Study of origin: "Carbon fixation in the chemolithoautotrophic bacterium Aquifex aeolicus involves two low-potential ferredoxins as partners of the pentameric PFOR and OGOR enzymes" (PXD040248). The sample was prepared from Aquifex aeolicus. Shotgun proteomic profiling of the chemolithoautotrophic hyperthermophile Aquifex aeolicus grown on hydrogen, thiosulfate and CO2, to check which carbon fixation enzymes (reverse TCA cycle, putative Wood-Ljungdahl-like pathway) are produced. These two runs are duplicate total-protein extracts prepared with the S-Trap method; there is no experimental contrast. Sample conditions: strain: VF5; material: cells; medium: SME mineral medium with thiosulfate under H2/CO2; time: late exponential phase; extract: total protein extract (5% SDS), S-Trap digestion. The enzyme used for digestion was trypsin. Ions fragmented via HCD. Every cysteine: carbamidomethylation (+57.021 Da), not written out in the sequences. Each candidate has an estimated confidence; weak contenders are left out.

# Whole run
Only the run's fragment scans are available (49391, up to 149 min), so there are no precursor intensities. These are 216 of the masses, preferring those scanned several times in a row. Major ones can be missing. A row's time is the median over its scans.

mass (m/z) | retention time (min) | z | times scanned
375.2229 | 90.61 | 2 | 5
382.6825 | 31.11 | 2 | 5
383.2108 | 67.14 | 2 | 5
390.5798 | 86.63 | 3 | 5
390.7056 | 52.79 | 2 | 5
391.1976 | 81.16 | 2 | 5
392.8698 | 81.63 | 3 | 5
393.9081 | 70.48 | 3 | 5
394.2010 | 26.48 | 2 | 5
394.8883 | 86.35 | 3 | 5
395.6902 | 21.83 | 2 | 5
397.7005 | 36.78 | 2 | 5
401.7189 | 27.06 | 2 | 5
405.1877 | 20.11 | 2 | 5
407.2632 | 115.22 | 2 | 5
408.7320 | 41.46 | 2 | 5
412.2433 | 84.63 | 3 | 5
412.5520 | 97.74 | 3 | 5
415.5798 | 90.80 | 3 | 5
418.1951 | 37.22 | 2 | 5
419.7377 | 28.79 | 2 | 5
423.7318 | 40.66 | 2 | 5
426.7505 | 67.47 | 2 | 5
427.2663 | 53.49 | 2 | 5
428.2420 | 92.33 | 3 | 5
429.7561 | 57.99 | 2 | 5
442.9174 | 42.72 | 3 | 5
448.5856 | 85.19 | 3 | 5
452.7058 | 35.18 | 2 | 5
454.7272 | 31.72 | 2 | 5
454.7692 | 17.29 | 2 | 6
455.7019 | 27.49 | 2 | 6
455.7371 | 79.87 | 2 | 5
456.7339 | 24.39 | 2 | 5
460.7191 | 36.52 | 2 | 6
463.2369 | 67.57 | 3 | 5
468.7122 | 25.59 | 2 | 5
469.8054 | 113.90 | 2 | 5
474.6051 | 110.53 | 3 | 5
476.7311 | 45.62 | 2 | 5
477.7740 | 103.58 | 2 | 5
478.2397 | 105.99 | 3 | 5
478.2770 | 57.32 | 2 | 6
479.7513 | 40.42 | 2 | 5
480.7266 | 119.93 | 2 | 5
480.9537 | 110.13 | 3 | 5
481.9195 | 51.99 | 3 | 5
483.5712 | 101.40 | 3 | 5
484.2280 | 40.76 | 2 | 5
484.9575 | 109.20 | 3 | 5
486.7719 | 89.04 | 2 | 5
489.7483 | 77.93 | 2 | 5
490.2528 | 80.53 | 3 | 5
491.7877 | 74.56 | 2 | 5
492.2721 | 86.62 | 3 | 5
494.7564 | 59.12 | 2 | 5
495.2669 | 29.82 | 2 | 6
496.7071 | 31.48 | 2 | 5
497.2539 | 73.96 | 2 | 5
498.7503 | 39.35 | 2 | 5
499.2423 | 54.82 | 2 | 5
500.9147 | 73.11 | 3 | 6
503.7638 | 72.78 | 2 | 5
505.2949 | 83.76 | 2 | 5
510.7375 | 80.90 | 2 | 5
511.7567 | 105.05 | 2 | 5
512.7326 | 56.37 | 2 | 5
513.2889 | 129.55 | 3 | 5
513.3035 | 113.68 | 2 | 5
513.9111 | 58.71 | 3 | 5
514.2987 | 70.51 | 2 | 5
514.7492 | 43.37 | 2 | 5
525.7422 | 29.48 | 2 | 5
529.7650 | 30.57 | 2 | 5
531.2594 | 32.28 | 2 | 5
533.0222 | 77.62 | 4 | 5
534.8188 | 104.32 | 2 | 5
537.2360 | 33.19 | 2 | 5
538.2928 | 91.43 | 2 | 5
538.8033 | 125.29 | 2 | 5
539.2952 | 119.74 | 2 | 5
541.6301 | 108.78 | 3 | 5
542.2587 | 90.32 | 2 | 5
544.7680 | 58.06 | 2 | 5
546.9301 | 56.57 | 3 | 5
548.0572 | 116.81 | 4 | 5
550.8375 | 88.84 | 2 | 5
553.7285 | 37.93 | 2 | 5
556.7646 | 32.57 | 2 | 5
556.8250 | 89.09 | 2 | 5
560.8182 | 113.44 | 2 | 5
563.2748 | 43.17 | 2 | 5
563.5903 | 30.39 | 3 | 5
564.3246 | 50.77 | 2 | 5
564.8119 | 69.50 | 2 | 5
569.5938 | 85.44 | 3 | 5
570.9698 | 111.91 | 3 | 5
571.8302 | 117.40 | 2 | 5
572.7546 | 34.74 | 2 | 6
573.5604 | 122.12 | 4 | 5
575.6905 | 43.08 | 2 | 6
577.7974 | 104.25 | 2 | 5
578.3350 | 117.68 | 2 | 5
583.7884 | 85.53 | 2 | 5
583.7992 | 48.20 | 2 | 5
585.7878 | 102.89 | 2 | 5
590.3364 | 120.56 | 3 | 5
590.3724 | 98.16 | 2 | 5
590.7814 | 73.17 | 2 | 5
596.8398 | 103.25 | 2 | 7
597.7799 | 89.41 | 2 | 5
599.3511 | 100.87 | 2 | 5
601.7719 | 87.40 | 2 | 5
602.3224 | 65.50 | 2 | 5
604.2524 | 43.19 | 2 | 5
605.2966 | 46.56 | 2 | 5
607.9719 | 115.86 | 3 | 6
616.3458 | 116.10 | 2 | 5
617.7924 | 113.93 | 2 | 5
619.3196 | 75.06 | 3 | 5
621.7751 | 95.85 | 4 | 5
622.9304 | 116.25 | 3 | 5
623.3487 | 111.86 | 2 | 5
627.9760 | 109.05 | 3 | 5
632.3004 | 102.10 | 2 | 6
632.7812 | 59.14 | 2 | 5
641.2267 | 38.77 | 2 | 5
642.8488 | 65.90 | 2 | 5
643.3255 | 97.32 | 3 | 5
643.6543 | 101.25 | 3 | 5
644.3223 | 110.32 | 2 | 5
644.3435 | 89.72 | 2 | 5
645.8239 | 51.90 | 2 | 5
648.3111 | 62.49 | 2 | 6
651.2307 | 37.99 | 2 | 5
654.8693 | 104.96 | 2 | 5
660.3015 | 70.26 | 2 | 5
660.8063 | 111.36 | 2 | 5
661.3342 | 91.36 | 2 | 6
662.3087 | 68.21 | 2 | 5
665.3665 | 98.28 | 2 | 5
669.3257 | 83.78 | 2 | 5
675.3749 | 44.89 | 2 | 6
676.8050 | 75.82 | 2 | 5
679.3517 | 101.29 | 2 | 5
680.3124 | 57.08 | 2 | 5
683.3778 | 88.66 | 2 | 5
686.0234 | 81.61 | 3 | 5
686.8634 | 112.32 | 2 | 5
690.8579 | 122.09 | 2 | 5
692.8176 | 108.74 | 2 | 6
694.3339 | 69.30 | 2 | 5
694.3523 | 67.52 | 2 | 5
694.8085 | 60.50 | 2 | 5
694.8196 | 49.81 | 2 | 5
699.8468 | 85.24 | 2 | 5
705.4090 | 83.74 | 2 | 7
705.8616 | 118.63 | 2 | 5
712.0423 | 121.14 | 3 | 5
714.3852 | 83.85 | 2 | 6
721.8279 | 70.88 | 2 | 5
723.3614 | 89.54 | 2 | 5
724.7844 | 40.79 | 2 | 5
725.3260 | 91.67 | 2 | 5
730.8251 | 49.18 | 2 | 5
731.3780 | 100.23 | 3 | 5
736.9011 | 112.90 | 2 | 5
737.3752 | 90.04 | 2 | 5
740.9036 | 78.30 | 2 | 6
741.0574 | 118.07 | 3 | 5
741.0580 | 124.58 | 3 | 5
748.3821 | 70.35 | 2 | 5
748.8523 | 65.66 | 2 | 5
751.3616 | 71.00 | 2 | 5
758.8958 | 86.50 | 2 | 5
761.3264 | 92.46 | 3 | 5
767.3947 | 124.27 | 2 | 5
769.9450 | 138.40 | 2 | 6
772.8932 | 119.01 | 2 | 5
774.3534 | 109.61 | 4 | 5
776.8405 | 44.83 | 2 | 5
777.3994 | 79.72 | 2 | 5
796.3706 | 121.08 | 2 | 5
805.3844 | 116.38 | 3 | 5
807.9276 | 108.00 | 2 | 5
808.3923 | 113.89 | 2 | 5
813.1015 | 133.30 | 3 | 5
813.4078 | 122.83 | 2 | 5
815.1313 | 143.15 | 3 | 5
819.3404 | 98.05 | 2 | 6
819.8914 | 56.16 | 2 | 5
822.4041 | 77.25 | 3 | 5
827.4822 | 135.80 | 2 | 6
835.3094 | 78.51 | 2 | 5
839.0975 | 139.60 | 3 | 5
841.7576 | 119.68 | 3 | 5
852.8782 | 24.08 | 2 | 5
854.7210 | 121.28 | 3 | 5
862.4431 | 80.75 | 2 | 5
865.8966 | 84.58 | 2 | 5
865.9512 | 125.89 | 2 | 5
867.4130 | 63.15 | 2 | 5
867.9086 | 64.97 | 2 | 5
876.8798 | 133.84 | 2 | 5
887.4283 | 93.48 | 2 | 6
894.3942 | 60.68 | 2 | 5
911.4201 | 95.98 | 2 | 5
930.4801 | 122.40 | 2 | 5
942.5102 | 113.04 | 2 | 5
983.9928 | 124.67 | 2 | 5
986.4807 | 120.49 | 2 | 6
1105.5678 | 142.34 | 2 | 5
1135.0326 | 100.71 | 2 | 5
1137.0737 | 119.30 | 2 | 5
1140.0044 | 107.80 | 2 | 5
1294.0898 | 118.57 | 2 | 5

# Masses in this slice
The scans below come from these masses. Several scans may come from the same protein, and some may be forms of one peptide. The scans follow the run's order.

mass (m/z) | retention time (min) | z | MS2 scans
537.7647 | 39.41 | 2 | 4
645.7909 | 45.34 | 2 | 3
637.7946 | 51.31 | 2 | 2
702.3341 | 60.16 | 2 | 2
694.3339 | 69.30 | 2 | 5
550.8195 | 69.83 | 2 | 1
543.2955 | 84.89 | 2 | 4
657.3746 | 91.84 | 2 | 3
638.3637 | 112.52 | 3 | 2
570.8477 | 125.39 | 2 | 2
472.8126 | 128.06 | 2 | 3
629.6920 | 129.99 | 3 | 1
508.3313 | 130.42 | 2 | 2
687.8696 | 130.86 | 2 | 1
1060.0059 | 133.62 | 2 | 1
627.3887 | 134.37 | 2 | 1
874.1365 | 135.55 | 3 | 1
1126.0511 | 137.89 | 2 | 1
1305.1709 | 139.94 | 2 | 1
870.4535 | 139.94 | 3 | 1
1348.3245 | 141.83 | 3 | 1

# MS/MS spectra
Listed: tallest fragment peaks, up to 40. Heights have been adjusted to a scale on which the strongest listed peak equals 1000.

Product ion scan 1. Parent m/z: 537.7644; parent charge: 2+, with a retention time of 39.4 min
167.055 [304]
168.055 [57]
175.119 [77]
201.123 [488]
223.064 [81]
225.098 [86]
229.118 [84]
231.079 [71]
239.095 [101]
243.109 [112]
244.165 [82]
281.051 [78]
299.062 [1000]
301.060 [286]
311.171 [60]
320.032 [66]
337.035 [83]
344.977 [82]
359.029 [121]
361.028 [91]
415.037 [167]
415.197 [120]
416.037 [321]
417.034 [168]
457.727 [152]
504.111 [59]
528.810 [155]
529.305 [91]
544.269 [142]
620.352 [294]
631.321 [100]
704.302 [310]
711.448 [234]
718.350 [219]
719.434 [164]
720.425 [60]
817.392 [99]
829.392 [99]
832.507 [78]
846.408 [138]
First choice: DLQSHEFAK
Est. probability: 90%
Competing matches: none found
From: Cation efflux system (AcrB/AcrD/AcrF family) (acrD1, O66916)
Annotated peaks: a2+ = 201.123 | b2+ = 229.118 | y7-NH3++ = 415.197 | y5+ = 631.321 | y6+ = 718.350 | y7-NH3+ = 829.392 | y7+ = 846.408

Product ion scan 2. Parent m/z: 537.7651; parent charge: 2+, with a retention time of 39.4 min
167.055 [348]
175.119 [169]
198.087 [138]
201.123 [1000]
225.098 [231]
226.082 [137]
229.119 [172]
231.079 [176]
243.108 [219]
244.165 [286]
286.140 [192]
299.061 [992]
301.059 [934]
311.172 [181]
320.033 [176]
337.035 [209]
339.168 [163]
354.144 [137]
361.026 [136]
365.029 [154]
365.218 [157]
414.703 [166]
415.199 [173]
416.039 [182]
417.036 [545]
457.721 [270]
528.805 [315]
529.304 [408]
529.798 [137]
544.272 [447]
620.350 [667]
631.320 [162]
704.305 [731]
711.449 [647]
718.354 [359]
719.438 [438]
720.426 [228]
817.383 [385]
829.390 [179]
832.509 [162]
The same precursor as scan 1 and at about the same time. The peaks in common include that scan's b2+, y5+ and y6+.
First choice: DLQSHEFAK
Est. probability: 99%
Competing matches: none found
From: Cation efflux system (AcrB/AcrD/AcrF family) (acrD1, O66916)
Annotated peaks: a2+ = 201.123 | b2+ = 229.119 | b3-H2O+ = 339.168 | y3+ = 365.218 | y7-H2O++ = 414.703 | y7-NH3++ = 415.199 | y5+ = 631.320 | y6+ = 718.354 | y7-NH3+ = 829.390

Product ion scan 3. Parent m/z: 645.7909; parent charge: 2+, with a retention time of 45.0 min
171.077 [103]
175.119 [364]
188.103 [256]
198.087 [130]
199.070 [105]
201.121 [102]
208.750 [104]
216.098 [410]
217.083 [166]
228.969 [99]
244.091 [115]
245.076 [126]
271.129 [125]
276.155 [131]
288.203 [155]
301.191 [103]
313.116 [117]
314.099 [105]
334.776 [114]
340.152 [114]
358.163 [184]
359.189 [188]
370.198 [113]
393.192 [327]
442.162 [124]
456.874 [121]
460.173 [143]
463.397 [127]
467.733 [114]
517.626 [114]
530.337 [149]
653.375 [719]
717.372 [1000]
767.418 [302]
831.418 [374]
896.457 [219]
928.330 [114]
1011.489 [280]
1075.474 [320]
First choice: NTDENPNIAM[+15.9949]R
Est. probability: 99%
Competing matches: none found
From: Thioredoxin (trxA1, O67747)
Annotated peaks: y1+ = 175.119 | a2+ = 188.103 | b2-H2O+ = 198.087 | b2-NH3+ = 199.070 | b2+ = 216.098 | int TD = 217.083 | int EN = 244.091 | int DE = 245.076 | b3-H2O+ = 313.116 | b3-NH3+ = 314.099 | y6++ = 359.189 | y3+ = 393.192 | b4-H2O+ = 442.162 | b4+ = 460.173 | y6-CH4SO+ = 653.375 | y6+ = 717.372 | y7-CH4SO+ = 767.418 | y7+ = 831.418 | y8-CH4SO+ = 896.457 | y9-CH4SO+ = 1011.489 | y9+ = 1075.474

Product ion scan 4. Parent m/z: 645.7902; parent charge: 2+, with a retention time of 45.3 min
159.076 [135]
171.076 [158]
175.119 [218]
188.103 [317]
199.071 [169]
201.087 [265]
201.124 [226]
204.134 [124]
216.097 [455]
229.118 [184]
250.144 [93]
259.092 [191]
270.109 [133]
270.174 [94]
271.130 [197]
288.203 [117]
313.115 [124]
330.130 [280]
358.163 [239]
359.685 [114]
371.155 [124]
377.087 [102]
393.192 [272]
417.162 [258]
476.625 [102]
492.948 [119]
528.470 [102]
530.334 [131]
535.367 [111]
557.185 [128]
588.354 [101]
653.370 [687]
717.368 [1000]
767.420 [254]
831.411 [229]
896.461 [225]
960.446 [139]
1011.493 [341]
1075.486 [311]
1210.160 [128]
The same precursor as scan 3 and at about the same time. Recurring here: scan 3's b2+, y1+, y3+, y6+, y7+ and y9+.
First choice: NTDENPNIAM[+15.9949]R
Est. probability: 99%
Competing matches: none found
From: Thioredoxin (trxA1, O67747)
Annotated peaks: y1+ = 175.119 | a2+ = 188.103 | b2-NH3+ = 199.071 | b2+ = 216.097 | b3-H2O+ = 313.115 | y3+ = 393.192 | b5-NH3+ = 557.185 | y6-CH4SO+ = 653.370 | y6+ = 717.368 | y7+ = 831.411 | y8-CH4SO+ = 896.461 | y8+ = 960.446 | y9+ = 1075.486

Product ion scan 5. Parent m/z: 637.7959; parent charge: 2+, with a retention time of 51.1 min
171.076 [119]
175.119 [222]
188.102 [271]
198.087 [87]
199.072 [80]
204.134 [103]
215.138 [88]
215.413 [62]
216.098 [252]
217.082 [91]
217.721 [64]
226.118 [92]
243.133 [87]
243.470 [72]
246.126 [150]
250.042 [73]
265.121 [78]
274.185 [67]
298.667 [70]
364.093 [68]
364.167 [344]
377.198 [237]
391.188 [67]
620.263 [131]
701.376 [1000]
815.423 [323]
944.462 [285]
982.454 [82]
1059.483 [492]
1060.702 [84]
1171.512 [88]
Relative to scan 4, the neutral mass is about 15.99 Da lighter. Recurring here: scan 4's b2+ and y1+. Moved by the same mass: scan 4's y3+ to 377.198, y6+ to 701.376, y7+ to 815.423, y8+ to 944.462, y9+ to 1059.483.
First choice: NTDENPNIAMR
Est. probability: 99%
Competing matches: none found
From: Thioredoxin (trxA1, O67747)
Annotated peaks: y1+ = 175.119 | a2+ = 188.102 | b2-H2O+ = 198.087 | b2-NH3+ = 199.072 | b2+ = 216.098 | int TD = 217.082 | y3+ = 377.198 | y6+ = 701.376 | y7+ = 815.423 | y8+ = 944.462 | y9+ = 1059.483

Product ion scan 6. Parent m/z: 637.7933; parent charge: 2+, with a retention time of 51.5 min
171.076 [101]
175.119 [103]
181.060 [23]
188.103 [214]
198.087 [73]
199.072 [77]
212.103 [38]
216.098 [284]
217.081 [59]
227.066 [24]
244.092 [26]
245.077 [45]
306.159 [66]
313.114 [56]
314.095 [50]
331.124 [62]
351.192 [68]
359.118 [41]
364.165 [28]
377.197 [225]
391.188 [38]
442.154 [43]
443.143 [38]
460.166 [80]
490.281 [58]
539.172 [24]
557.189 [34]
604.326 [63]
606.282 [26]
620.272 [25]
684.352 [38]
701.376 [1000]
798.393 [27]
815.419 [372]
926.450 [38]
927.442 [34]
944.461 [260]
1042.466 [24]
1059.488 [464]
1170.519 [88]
The same precursor as scan 5 and at about the same time. Shared peaks include scan 5's b2+, y1+, y3+, y6+, y7+, y8+ and y9+.
First choice: NTDENPNIAMR
Est. probability: 99%
Competing matches: none found
From: Thioredoxin (trxA1, O67747)
Annotated peaks: y1+ = 175.119 | a2+ = 188.103 | b2-H2O+ = 198.087 | b2-NH3+ = 199.072 | int NP = 212.103 | b2+ = 216.098 | int TD = 217.081 | int DE-H2O = 227.066 | int EN = 244.092 | int DE = 245.077 | y2+ = 306.159 | b3-H2O+ = 313.114 | b3-NH3+ = 314.095 | b3+ = 331.124 | y6++ = 351.192 | int DEN = 359.118 | y3+ = 377.197 | b4-H2O+ = 442.154 | b4-NH3+ = 443.143 | b4+ = 460.166 | y4+ = 490.281 | b5-NH3+ = 557.189 | y5+ = 604.326 | y6-NH3+ = 684.352 | y6+ = 701.376 | y7-NH3+ = 798.393 | y7+ = 815.419 | y8-H2O+ = 926.450 | y8-NH3+ = 927.442 | y8+ = 944.461 | y9-NH3+ = 1042.466 | y9+ = 1059.488

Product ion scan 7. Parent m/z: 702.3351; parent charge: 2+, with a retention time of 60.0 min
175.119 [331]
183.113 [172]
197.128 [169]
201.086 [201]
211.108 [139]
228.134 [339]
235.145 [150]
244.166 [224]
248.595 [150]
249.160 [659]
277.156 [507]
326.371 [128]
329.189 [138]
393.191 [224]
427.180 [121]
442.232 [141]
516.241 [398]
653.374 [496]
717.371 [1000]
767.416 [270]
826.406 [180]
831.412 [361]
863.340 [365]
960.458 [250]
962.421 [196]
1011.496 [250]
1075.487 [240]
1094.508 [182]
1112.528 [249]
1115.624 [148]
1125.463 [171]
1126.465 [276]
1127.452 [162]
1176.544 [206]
Relative to scan 3, the neutral mass is about 113.09 Da heavier. The peaks in common include that scan's y1+, y3+, y6+, y7+ and y9+.
First choice: LNTDENPNIAM[+15.9949]R
Est. probability: 99%
Competing matches: none found
From: Thioredoxin (trxA1, O67747)
Annotated peaks: y1+ = 175.119 | b2-NH3+ = 211.108 | b2+ = 228.134 | y3+ = 393.191 | b4-NH3+ = 427.180 | y6-CH4SO+ = 653.374 | y6+ = 717.371 | y7-CH4SO+ = 767.416 | y7+ = 831.412 | y8+ = 960.458 | y9+ = 1075.487 | y10-CH4SO+ = 1112.528 | y10+ = 1176.544

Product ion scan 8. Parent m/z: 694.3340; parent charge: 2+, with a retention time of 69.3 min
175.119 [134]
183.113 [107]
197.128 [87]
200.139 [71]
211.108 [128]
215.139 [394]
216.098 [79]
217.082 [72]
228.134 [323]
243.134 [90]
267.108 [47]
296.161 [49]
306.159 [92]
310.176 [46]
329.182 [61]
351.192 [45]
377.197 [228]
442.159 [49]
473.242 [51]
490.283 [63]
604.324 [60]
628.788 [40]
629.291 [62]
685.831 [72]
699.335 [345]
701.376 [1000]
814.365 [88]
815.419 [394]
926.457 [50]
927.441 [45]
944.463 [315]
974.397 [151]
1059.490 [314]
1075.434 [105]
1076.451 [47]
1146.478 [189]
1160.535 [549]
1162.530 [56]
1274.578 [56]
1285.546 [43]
Against scan 7, the neutral mass is about 16.00 Da lighter. Shared peaks include that scan's b2+ and y1+. Shifted by that mass: scan 7's y3+ to 377.197, y6+ to 701.376, y7+ to 815.419, y8+ to 944.463, y9+ to 1059.490.
First choice: LNTDENPNIAMR
Est. probability: 99%
Competing matches: none found
From: Thioredoxin (trxA1, O67747)
Annotated peaks: y1+ = 175.119 | a2+ = 200.139 | b2-NH3+ = 211.108 | int NT = 216.098 | int TD = 217.082 | b2+ = 228.134 | y2+ = 306.159 | b3+ = 329.182 | y6++ = 351.192 | y3+ = 377.197 | y4+ = 490.283 | y5+ = 604.324 | y11-H2O++ = 628.788 | y11-H2O++ isotope = 629.291 | y6+ = 701.376 | y7+ = 815.419 | y8-H2O+ = 926.457 | y8-NH3+ = 927.441 | y8+ = 944.463 | y9+ = 1059.490 | y10+ = 1160.535 | y11+ = 1274.578

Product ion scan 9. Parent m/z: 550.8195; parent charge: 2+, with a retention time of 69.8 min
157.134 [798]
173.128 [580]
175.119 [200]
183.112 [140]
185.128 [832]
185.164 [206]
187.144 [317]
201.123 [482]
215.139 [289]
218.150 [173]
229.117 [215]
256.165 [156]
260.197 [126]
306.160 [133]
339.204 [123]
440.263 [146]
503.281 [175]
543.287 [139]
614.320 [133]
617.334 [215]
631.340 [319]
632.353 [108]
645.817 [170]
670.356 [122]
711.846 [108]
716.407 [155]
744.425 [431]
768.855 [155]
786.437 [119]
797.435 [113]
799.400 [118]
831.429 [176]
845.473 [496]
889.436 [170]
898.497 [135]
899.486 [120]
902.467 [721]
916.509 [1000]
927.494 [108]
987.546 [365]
First choice: LAATLQNEIK
Est. probability: 99%
Competing matches: none found
From: Cation efflux system (AcrB/AcrD/AcrF family) (acrD1, O66916)
Annotated peaks: a2+ = 157.134 | b2+ = 185.128 | int TL-CO = 187.144 | int TL = 215.139 | b3+ = 256.165 | y2+ = 260.197 | b4-H2O+ = 339.204 | y4+ = 503.281 | y5-NH3+ = 614.320 | y5+ = 631.340 | y6+ = 744.425 | y7+ = 845.473 | y8-H2O+ = 898.497 | y8-NH3+ = 899.486 | y8+ = 916.509 | y9+ = 987.546

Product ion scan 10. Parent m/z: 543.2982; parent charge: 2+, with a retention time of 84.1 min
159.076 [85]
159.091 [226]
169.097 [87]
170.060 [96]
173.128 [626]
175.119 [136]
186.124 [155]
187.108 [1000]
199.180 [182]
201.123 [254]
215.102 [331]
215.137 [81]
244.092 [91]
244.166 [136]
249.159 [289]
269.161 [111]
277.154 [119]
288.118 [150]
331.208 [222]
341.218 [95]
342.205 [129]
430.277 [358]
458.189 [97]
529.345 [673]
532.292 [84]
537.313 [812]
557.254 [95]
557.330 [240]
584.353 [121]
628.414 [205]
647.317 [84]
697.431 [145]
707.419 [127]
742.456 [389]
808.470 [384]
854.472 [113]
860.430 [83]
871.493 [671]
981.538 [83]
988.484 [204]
First choice: DVENVVVGVR
Est. probability: 90%
Competing matches: none found
From: Cation efflux system (AcrB/AcrD/AcrF family) (acrD1, O66916)
Annotated peaks: y1+ = 175.119 | a2+ = 187.108 | b2+ = 215.102 | int EN = 244.092 | y3+ = 331.208 | y4+ = 430.277 | b4+ = 458.189 | y5+ = 529.345 | b5+ = 557.254 | y6+ = 628.414 | y7+ = 742.456 | y8-NH3+ = 854.472 | y8+ = 871.493

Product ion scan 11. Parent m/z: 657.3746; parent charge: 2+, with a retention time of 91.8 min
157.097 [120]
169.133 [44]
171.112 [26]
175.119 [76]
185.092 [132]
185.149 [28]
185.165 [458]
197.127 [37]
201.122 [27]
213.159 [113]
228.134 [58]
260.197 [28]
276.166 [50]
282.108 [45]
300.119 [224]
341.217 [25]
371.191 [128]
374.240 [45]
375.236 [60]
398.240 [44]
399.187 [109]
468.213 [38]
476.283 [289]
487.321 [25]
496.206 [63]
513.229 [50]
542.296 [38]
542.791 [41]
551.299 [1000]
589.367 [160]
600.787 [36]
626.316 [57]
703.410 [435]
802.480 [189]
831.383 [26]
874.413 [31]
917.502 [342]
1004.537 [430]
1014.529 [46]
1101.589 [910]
First choice: VIPSDVNITVTR
Est. probability: 99%
Competing matches: none found
From: Cation efflux system (AcrB/AcrD/AcrF family) (acrD1, O66916)
Annotated peaks: int PS-CO = 157.097 | y1+ = 175.119 | int PS = 185.092 | a2+ = 185.165 | int TV = 201.122 | b2+ = 213.159 | int NI = 228.134 | y2+ = 276.166 | int PSD-H2O = 282.108 | int PSD = 300.119 | y3+ = 375.236 | int PSDV = 399.187 | y4+ = 476.283 | int PSDVN = 513.229 | y10-H2O++ = 542.296 | y10-NH3++ = 542.791 | y10++ = 551.299 | y5+ = 589.367 | int PSDVNI = 626.316 | y6+ = 703.410 | y7+ = 802.480 | y8+ = 917.502 | y9+ = 1004.537 | y10+ = 1101.589

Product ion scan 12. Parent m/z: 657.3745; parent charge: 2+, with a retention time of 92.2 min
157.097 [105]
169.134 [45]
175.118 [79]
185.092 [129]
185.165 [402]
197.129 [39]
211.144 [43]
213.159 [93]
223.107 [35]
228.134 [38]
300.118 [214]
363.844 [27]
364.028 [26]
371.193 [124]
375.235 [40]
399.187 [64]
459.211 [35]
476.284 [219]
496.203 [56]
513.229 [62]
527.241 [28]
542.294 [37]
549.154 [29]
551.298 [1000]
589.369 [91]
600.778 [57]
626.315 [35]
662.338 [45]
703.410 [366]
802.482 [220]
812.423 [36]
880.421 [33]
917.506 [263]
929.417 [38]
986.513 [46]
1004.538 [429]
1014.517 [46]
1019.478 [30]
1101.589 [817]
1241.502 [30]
Same precursor as scan 11 and at about the same time. Recurring here: scan 11's y4+, y5+, y6+, y7+, y8+, y9+, y10+ and y10++.
First choice: VIPSDVNITVTR
Est. probability: 99%
Competing matches: none found
From: Cation efflux system (AcrB/AcrD/AcrF family) (acrD1, O66916)
Annotated peaks: int PS-CO = 157.097 | y1+ = 175.118 | int PS = 185.092 | a2+ = 185.165 | int IP = 211.144 | b2+ = 213.159 | int NI = 228.134 | int PSD = 300.118 | y3+ = 375.235 | int PSDV = 399.187 | y4+ = 476.284 | int PSDVN = 513.229 | y10-H2O++ = 542.294 | y10++ = 551.298 | y5+ = 589.369 | int PSDVNI = 626.315 | y6+ = 703.410 | y7+ = 802.482 | y8+ = 917.506 | y9+ = 1004.538 | y10+ = 1101.589

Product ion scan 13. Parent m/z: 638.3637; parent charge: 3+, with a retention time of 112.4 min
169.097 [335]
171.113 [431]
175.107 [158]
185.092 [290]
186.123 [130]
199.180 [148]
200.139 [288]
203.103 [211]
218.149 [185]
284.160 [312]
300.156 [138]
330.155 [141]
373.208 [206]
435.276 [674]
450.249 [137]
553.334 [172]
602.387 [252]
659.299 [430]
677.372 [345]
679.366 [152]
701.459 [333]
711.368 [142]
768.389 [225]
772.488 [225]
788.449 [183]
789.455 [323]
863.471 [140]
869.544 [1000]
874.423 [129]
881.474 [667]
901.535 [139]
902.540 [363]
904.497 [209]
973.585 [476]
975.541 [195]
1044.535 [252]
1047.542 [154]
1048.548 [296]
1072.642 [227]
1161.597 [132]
First choice: GIEGKPGELYPAVTIAVAK
Est. probability: 99%
Competing matches: none found
From: Cation efflux system (AcrB/AcrD/AcrF family) (acrD1, O66916)
Annotated peaks: int PA = 169.097 | b2+ = 171.113 | int GK = 186.123 | y2-H2O+ = 200.139 | y2+ = 218.149 | b3+ = 300.156 | y9++ = 435.276 | int PAVTIA = 553.334 | y6+ = 602.387 | y7+ = 701.459 | b8+ = 768.389 | y8+ = 772.488 | y9+ = 869.544 | b9+ = 881.474 | b10+ = 1044.535

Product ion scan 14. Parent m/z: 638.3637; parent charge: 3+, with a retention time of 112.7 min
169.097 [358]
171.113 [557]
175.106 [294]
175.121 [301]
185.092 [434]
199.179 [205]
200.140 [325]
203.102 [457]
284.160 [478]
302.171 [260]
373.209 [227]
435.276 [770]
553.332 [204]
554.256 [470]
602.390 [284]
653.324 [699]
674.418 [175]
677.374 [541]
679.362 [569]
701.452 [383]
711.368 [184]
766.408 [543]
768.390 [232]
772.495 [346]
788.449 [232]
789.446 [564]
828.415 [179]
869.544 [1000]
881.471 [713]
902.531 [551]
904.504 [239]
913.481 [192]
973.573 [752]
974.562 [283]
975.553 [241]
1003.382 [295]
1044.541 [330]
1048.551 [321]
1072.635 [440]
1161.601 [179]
The same precursor as scan 13 and at about the same time. The peaks in common include scan 13's b8+, b9+, b10+, y6+, y7+, y8+, y9+ and y9++.
First choice: GIEGKPGELYPAVTIAVAK
Est. probability: 90%
Competing matches: none found
From: Cation efflux system (AcrB/AcrD/AcrF family) (acrD1, O66916)
Annotated peaks: b2+ = 171.113 | y2-H2O+ = 200.140 | y9++ = 435.276 | int PAVTIA = 553.332 | y6+ = 602.390 | y7+ = 701.452 | b8+ = 768.390 | y8+ = 772.495 | y9+ = 869.544 | b9+ = 881.471 | b10+ = 1044.541

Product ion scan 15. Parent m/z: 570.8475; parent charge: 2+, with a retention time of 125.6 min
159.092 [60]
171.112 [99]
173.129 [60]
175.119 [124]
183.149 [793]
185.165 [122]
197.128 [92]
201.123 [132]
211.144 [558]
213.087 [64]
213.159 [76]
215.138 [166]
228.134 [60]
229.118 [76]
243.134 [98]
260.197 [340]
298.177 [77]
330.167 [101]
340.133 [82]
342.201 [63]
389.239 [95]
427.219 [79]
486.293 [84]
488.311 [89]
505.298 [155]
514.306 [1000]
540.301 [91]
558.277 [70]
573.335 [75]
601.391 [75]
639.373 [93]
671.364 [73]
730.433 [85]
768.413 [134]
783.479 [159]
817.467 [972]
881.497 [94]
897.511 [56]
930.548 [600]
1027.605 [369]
First choice: IPLSELVEIK
Est. probability: 99%
Competing matches: none found
From: Cation efflux system (AcrB/AcrD/AcrF family) (acrD1, O66916)
Annotated peaks: int LS-CO = 173.129 | a2+ = 183.149 | int LV-CO = 185.165 | int LS = 201.123 | b2+ = 211.144 | int LV = 213.159 | int EL-CO = 215.138 | int VE = 229.118 | int EL = 243.134 | y2+ = 260.197 | int PLS = 298.177 | int LSE = 330.167 | int ELV = 342.201 | y3+ = 389.239 | int PLSE = 427.219 | y4+ = 488.311 | y9-H2O++ = 505.298 | y9++ = 514.306 | b5+ = 540.301 | y5+ = 601.391 | int PLSELV = 639.373 | y6+ = 730.433 | y7+ = 817.467 | b8+ = 881.497 | y8+ = 930.548 | y9+ = 1027.605

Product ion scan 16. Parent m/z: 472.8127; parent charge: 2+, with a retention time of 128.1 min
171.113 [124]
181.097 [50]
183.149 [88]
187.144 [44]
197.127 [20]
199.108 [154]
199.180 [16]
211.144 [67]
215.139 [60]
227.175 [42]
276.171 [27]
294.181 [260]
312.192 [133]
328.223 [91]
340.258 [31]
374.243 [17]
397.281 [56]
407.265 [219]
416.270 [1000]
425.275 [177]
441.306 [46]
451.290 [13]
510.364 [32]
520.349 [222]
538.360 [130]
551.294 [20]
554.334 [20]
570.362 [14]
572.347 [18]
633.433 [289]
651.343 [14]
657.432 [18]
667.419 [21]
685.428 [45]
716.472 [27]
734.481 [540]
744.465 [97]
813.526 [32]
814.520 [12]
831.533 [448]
First choice: IPTIILFK
Est. probability: 99%
Competing matches: none found
From: Thioredoxin (trxA1, O67747)
Annotated peaks: int PT-CO = 171.113 | int PT-H2O = 181.097 | a2+ = 183.149 | int TI-CO = 187.144 | int TI-H2O = 197.127 | int PT = 199.108 | int II-CO = 199.180 | b2+ = 211.144 | int TI = 215.139 | int II = 227.175 | y2-H2O+ = 276.171 | y2+ = 294.181 | b3+ = 312.192 | int TII = 328.223 | int IIL = 340.258 | int ILF = 374.243 | a4+ = 397.281 | y3+ = 407.265 | y7++ = 416.270 | b4+ = 425.275 | int TIIL = 441.306 | a5+ = 510.364 | y4+ = 520.349 | b5+ = 538.360 | y5+ = 633.433 | int PTIILF = 685.428 | y6-H2O+ = 716.472 | y6+ = 734.481 | y7-H2O+ = 813.526 | y7+ = 831.533

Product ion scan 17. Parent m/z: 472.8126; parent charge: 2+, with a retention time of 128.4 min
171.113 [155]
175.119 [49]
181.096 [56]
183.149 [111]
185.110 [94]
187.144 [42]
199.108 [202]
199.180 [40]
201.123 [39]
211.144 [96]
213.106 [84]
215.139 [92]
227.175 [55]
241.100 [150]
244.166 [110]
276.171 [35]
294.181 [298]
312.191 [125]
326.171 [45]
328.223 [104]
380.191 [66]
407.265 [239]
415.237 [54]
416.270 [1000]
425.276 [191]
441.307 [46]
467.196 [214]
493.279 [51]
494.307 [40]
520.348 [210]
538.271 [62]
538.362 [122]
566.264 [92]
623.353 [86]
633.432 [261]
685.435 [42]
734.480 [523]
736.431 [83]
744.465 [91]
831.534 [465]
Same precursor as scan 16 and at about the same time. Shared peaks include scan 16's b5+, y2+, y3+, y4+, y5+, y6+, y7+ and y7++.
First choice: IPTIILFK
Est. probability: 99%
Competing matches: none found
From: Thioredoxin (trxA1, O67747)
Annotated peaks: int PT-CO = 171.113 | int PT-H2O = 181.096 | a2+ = 183.149 | int TI-CO = 187.144 | int PT = 199.108 | int II-CO = 199.180 | b2+ = 211.144 | int TI = 215.139 | int II = 227.175 | y2-H2O+ = 276.171 | y2+ = 294.181 | b3+ = 312.191 | int TII = 328.223 | y3+ = 407.265 | y7++ = 416.270 | b4+ = 425.276 | int TIIL = 441.307 | y4+ = 520.348 | b5+ = 538.362 | y5+ = 633.432 | y6+ = 734.480 | y7+ = 831.534

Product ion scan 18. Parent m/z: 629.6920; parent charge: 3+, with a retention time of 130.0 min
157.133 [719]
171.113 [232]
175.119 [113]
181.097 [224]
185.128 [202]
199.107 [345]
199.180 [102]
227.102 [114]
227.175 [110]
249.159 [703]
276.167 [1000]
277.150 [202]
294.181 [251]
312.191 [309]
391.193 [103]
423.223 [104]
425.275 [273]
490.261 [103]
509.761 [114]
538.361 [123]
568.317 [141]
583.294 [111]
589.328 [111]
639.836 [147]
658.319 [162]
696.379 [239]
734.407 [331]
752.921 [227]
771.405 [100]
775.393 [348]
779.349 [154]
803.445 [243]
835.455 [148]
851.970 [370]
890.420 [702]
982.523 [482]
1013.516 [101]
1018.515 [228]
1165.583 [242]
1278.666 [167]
First choice: AIPTIILFKN[+0.9840]GEVVDTR
Est. probability: 99%
Competing matches: none found
From: Thioredoxin (trxA1, O67747)
Annotated peaks: a2+ = 157.133 | int PT-CO = 171.113 | y1+ = 175.119 | int PT-H2O = 181.097 | b2+ = 185.128 | int PT = 199.107 | int II-CO = 199.180 | int II = 227.175 | y2+ = 276.167 | int IPT-H2O = 294.181 | int IPT = 312.191 | y3+ = 391.193 | int IPTI = 425.275 | y4+ = 490.261 | y9++ = 509.761 | int PTIIL = 538.361 | y15+++ = 568.317 | y10++ = 583.294 | y5+ = 589.328 | y11++ = 639.836 | y12++ = 696.379 | y13++ = 752.921 | y7+ = 775.393 | y14++ = 803.445 | y15++ = 851.970 | y8+ = 890.420 | y9+ = 1018.515 | y10+ = 1165.583 | y11+ = 1278.666

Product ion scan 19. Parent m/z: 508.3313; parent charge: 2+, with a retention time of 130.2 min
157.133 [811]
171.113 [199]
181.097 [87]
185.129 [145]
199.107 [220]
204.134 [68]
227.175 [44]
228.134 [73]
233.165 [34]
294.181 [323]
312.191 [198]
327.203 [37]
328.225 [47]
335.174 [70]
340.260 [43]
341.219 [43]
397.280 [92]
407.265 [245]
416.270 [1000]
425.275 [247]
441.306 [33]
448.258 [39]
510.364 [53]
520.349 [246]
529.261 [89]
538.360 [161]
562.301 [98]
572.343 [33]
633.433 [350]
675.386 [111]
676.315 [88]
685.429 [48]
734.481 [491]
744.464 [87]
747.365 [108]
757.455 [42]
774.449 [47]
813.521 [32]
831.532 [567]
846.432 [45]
Relative to scan 16, this peptide measures about 71.04 Da heavier. Recurring here: scan 16's y2+, y3+, y4+, y5+, y6+, y7+ and y7++.
First choice: AIPTIILFK
Est. probability: 99%
Competing matches: none found
From: Thioredoxin (trxA1, O67747)
Annotated peaks: a2+ = 157.133 | int PT-CO = 171.113 | int PT-H2O = 181.097 | b2+ = 185.129 | int PT = 199.107 | int II = 227.175 | y2+ = 294.181 | int IPT = 312.191 | int TII = 328.225 | int IIL = 340.260 | y3+ = 407.265 | y7++ = 416.270 | int IPTI = 425.275 | int TIIL = 441.306 | y4+ = 520.349 | int PTIIL = 538.360 | y5+ = 633.433 | int PTIILF = 685.429 | y6+ = 734.481 | y7-H2O+ = 813.521 | y7+ = 831.532

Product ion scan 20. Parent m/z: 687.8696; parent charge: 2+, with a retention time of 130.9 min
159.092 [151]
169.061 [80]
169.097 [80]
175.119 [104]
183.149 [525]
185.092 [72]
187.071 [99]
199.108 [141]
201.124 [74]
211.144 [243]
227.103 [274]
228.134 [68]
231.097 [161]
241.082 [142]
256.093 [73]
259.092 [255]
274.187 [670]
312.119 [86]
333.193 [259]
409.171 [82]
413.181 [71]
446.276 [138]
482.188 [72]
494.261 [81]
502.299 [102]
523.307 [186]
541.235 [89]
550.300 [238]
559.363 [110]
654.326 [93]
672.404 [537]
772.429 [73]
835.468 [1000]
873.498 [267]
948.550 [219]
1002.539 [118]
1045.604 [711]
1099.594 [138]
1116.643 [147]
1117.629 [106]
First choice: EEAPIYGILDVR
Est. probability: 99%
Competing matches: none found
From: Cation efflux system (AcrB/AcrD/AcrF family) (acrD1, O66916)
Annotated peaks: int AP = 169.097 | y1+ = 175.119 | int PI-CO = 183.149 | int PI = 211.144 | a2+ = 231.097 | b2-H2O+ = 241.082 | b2+ = 259.092 | y2+ = 274.187 | b3-H2O+ = 312.119 | b4-H2O+ = 409.171 | y4+ = 502.299 | y9++ = 523.307 | y6+ = 672.404 | y7+ = 835.468 | y8+ = 948.550 | y9+ = 1045.604 | y10+ = 1116.643

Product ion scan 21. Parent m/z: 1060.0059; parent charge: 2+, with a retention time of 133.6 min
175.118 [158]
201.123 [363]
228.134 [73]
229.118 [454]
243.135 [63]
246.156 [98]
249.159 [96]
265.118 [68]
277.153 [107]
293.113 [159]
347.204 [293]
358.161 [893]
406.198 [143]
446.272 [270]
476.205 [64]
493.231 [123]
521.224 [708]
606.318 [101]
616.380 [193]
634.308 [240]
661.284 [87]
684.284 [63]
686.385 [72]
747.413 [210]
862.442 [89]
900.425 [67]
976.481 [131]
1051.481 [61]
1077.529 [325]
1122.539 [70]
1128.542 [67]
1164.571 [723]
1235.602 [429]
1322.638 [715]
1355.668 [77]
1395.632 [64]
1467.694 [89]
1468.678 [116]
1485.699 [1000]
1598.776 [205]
First choice: DIEYIYSASTNDMGIVTAR
Est. probability: 99%
Competing matches: none found
From: Cation efflux system (AcrB/AcrD/AcrF family) (acrD1, O66916)
Annotated peaks: y1+ = 175.118 | a2+ = 201.123 | b2+ = 229.118 | int IE = 243.135 | y2+ = 246.156 | int YI-CO = 249.159 | int EY-CO = 265.118 | int YI = 277.153 | int EY = 293.113 | y3+ = 347.204 | b3+ = 358.161 | int IEY = 406.198 | y4+ = 446.272 | a4+ = 493.231 | b4+ = 521.224 | y6+ = 616.380 | b5+ = 634.308 | y7+ = 747.413 | y8+ = 862.442 | y9+ = 976.481 | p-NH3++ = 1051.481 | y10+ = 1077.529 | y11+ = 1164.571 | y12+ = 1235.602 | y13+ = 1322.638 | y14-H2O+ = 1467.694 | y14-NH3+ = 1468.678 | y14+ = 1485.699 | y15+ = 1598.776

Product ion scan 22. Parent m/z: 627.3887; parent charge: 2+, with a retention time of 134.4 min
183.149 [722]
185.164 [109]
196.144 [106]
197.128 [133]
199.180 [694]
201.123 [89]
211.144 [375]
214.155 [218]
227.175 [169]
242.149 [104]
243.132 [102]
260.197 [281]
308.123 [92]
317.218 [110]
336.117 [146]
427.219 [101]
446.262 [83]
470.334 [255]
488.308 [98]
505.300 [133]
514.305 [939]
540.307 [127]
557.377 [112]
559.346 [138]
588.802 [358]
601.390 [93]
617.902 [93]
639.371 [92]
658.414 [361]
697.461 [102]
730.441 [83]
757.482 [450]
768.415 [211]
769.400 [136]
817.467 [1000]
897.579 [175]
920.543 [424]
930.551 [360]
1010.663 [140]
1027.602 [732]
Compared with scan 15, the neutral mass is about 113.08 Da heavier. Recurring here: scan 15's y2+, y4+, y5+, y6+, y7+, y8+, y9+ and y9++.
First choice: LIPLSELVEIK
Est. probability: 99%
Competing matches: none found
From: Cation efflux system (AcrB/AcrD/AcrF family) (acrD1, O66916)
Annotated peaks: int IP-CO = 183.149 | a2+ = 199.180 | int LS = 201.123 | int IP = 211.144 | b2+ = 227.175 | int EL = 243.132 | y2+ = 260.197 | int PLSE = 427.219 | y4+ = 488.308 | y9-H2O++ = 505.300 | y9++ = 514.305 | y5+ = 601.390 | int PLSELV = 639.371 | y6+ = 730.441 | y7+ = 817.467 | y8+ = 930.551 | y9+ = 1027.602
Probably co-isolated: QLLSLVQPLLK [z=2] - b2+ = 242.149 | y4+ = 470.334 | y6+ = 697.461 | y8+ = 897.579 | y9+ = 1010.663

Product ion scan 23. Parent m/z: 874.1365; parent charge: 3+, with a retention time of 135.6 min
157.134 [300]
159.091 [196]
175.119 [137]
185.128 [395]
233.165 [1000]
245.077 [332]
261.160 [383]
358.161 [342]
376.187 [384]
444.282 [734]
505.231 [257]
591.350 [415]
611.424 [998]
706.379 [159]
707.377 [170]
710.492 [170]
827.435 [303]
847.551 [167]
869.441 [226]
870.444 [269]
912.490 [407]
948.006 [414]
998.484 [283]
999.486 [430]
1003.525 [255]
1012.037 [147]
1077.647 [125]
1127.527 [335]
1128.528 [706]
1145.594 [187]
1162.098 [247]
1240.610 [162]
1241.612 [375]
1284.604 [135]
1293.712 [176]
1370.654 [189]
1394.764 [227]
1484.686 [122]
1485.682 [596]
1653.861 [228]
First choice: ALIGGWQAGIMQTTDTEHVPIIIR
Est. probability: 99%
Competing matches: none found
From: Cation efflux system (AcrB/AcrD/AcrF family) (acrD1, O66916)
Annotated peaks: a2+ = 157.134 | imm(W) = 159.091 | y1+ = 175.119 | b2+ = 185.128 | y5+ = 611.424 | y6+ = 710.492 | y14++ = 827.435 | y7+ = 847.551 | y16++ = 912.490 | y17++ = 948.006 | y18-NH3++ = 1003.525 | y18++ = 1012.037 | y9+ = 1077.647 | y21++ = 1162.098 | y11+ = 1293.712 | y12+ = 1394.764 | y14+ = 1653.861

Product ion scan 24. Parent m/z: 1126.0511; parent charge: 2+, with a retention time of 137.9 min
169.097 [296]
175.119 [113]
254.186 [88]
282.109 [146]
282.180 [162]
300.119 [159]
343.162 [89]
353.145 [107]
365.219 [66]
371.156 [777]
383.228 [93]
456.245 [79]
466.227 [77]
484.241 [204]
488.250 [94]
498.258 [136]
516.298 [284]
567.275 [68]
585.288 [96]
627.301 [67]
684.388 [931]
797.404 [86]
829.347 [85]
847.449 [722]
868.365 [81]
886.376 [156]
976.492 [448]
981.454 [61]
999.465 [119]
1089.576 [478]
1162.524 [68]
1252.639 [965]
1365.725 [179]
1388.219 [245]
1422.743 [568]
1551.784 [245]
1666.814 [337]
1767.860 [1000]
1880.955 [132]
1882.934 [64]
First choice: DSPAITDEGIYLEYPAPMIR
Est. probability: 99%
Competing matches: none found
From: Cation efflux system (AcrB/AcrD/AcrF family) (acrD1, O66916)
Annotated peaks: int PA = 169.097 | y1+ = 175.119 | b3-H2O+ = 282.109 | int PAI = 282.180 | b3+ = 300.119 | a4+ = 343.162 | b4-H2O+ = 353.145 | b4+ = 371.156 | int PAIT = 383.228 | a5+ = 456.245 | b5-H2O+ = 466.227 | b5+ = 484.241 | int PAITD = 498.258 | y4+ = 516.298 | b6-H2O+ = 567.275 | b6+ = 585.288 | int PAITDE = 627.301 | y6+ = 684.388 | y7+ = 847.449 | b9-H2O+ = 868.365 | b9+ = 886.376 | y8+ = 976.492 | b10-H2O+ = 981.454 | b10+ = 999.465 | y9+ = 1089.576 | b11+ = 1162.524 | y10+ = 1252.639 | y11+ = 1365.725 | y12+ = 1422.743 | y13+ = 1551.784 | y14+ = 1666.814 | y15+ = 1767.860 | y16+ = 1880.955

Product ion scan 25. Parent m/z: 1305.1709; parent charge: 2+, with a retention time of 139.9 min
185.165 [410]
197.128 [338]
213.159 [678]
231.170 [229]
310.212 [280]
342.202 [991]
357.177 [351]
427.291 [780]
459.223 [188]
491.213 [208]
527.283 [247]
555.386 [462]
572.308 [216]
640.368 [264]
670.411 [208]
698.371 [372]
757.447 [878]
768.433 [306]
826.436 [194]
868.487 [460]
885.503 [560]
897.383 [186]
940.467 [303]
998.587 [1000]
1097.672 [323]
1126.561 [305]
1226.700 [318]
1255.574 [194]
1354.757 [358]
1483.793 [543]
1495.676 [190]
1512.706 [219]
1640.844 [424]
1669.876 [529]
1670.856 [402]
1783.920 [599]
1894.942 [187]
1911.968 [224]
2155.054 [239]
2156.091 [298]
First choice: VIELNEQNWEQEVLQSDKPVLV
Est. probability: 99%
Competing matches: none found
From: Thioredoxin (trxA1, O67747)
Annotated peaks: a2+ = 185.165 | int PV = 197.128 | b2+ = 213.159 | y2+ = 231.170 | int PVL = 310.212 | b3+ = 342.202 | int ELN = 357.177 | y4+ = 427.291 | int QSDK = 459.223 | y5+ = 555.386 | y6+ = 670.411 | b6+ = 698.371 | y7+ = 757.447 | b7+ = 826.436 | y8-NH3+ = 868.487 | y8+ = 885.503 | b8+ = 940.467 | y9+ = 998.587 | b9+ = 1126.561 | y11+ = 1226.700 | y12+ = 1354.757 | y13+ = 1483.793 | b12-NH3+ = 1495.676 | b12+ = 1512.706 | y14+ = 1669.876 | y15+ = 1783.920 | y16-NH3+ = 1894.942 | y16+ = 1911.968 | y18+ = 2155.054

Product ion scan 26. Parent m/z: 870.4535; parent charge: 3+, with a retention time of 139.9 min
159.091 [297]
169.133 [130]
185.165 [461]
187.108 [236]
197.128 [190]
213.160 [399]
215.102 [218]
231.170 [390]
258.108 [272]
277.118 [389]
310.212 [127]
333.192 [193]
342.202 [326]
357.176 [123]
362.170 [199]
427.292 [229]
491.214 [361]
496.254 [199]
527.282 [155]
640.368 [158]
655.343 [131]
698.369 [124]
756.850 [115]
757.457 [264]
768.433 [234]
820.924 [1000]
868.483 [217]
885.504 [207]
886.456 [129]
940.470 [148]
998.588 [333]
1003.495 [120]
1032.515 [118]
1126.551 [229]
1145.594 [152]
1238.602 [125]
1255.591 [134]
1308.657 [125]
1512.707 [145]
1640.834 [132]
Same neutral mass as scan 25, at another charge and at about the same time. Recurring here: scan 25's b6+, b8+, b9+, b12+, y2+, y4+, y8+ and y9+.
First choice: VIELNEQNWEQEVLQSDKPVLV
Est. probability: 99%
Competing matches: none found
From: Thioredoxin (trxA1, O67747)
Annotated peaks: imm(W) = 159.091 | int PV-CO = 169.133 | a2+ = 185.165 | int PV = 197.128 | b2+ = 213.160 | y2+ = 231.170 | int EQ = 258.108 | int PVL = 310.212 | b3+ = 342.202 | int ELN = 357.176 | y4+ = 427.292 | b6+ = 698.369 | y8-NH3+ = 868.483 | y8+ = 885.504 | b8+ = 940.470 | y9+ = 998.588 | b9+ = 1126.551 | b10+ = 1255.591 | b12+ = 1512.707

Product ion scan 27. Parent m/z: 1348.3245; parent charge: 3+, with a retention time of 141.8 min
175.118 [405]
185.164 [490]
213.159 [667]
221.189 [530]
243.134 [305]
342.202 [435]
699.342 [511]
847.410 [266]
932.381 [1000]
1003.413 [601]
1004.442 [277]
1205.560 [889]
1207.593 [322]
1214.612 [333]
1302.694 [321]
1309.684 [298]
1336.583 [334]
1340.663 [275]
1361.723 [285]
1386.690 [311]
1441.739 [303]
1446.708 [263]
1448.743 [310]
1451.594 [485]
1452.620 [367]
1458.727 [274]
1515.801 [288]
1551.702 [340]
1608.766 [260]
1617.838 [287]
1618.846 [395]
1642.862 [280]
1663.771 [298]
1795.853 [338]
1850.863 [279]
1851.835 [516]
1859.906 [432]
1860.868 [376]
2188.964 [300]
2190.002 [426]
First choice: VIELNEQNWEQEVLQSDKPVLVDFWAPWCGPCR at M+1
Est. probability: 85%
Competing matches: none found
From: Thioredoxin (trxA1, O67747)
Annotated peaks: y1+ = 175.118 | a2+ = 185.164 | b2+ = 213.159 | int IE = 243.134 | b3+ = 342.202 | y7+ = 932.381 | y8+ = 1003.413 | y20-NH3++ = 1207.593 | y10+ = 1336.583 | y11+ = 1451.594 | y26++ = 1608.766 | y13+ = 1663.771 | y30++ = 1850.863 | y15+ = 1859.906 | y18+ = 2190.002

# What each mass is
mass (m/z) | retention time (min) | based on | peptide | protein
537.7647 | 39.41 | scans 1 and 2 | DLQSHEFAK | acrD1
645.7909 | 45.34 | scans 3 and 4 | NTDENPNIAM[+15.9949]R | trxA1
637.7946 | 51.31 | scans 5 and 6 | NTDENPNIAMR | trxA1
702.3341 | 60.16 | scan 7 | LNTDENPNIAM[+15.9949]R | trxA1
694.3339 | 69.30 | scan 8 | LNTDENPNIAMR | trxA1
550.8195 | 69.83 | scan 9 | LAATLQNEIK | acrD1
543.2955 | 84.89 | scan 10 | DVENVVVGVR | acrD1
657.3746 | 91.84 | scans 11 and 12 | VIPSDVNITVTR | acrD1
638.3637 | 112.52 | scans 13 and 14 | GIEGKPGELYPAVTIAVAK | acrD1
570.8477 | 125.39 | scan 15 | IPLSELVEIK | acrD1
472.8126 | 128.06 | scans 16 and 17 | IPTIILFK | trxA1
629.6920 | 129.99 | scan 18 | AIPTIILFKN[+0.9840]GEVVDTR | trxA1
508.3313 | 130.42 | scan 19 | AIPTIILFK | trxA1
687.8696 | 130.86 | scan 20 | EEAPIYGILDVR | acrD1
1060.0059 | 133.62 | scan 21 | DIEYIYSASTNDMGIVTAR | acrD1
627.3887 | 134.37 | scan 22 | LIPLSELVEIK | acrD1
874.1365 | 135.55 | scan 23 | ALIGGWQAGIMQTTDTEHVPIIIR | acrD1
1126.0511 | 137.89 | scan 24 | DSPAITDEGIYLEYPAPMIR | acrD1
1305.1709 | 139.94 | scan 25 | VIELNEQNWEQEVLQSDKPVLV | trxA1
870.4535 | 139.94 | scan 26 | VIELNEQNWEQEVLQSDKPVLV | trxA1
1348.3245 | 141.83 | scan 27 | VIELNEQNWEQEVLQSDKPVLVDFWAPWCGPCR at M+1 | trxA1

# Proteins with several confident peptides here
- Scans 1, 2, 9, 10, 11, 12, 13, 14, 15, 20, 21, 22, 23 and 24: 11 peptides of Cation efflux system (AcrB/AcrD/AcrF family) (acrD1, O66916). These scans cover residues 80-98, 161-170, 243-252, 288-306, 330-341, 656-664, 722-741, 765-788, 811-821 and 848-859 of its 1082 residues.
- Scans 3, 4, 5, 6, 7, 8, 16, 17, 18, 19, 25, 26 and 27: 7 peptides of Thioredoxin (trxA1, O67747). These scans cover residues 5-37, 59-70 and 75-91 of its 139 residues.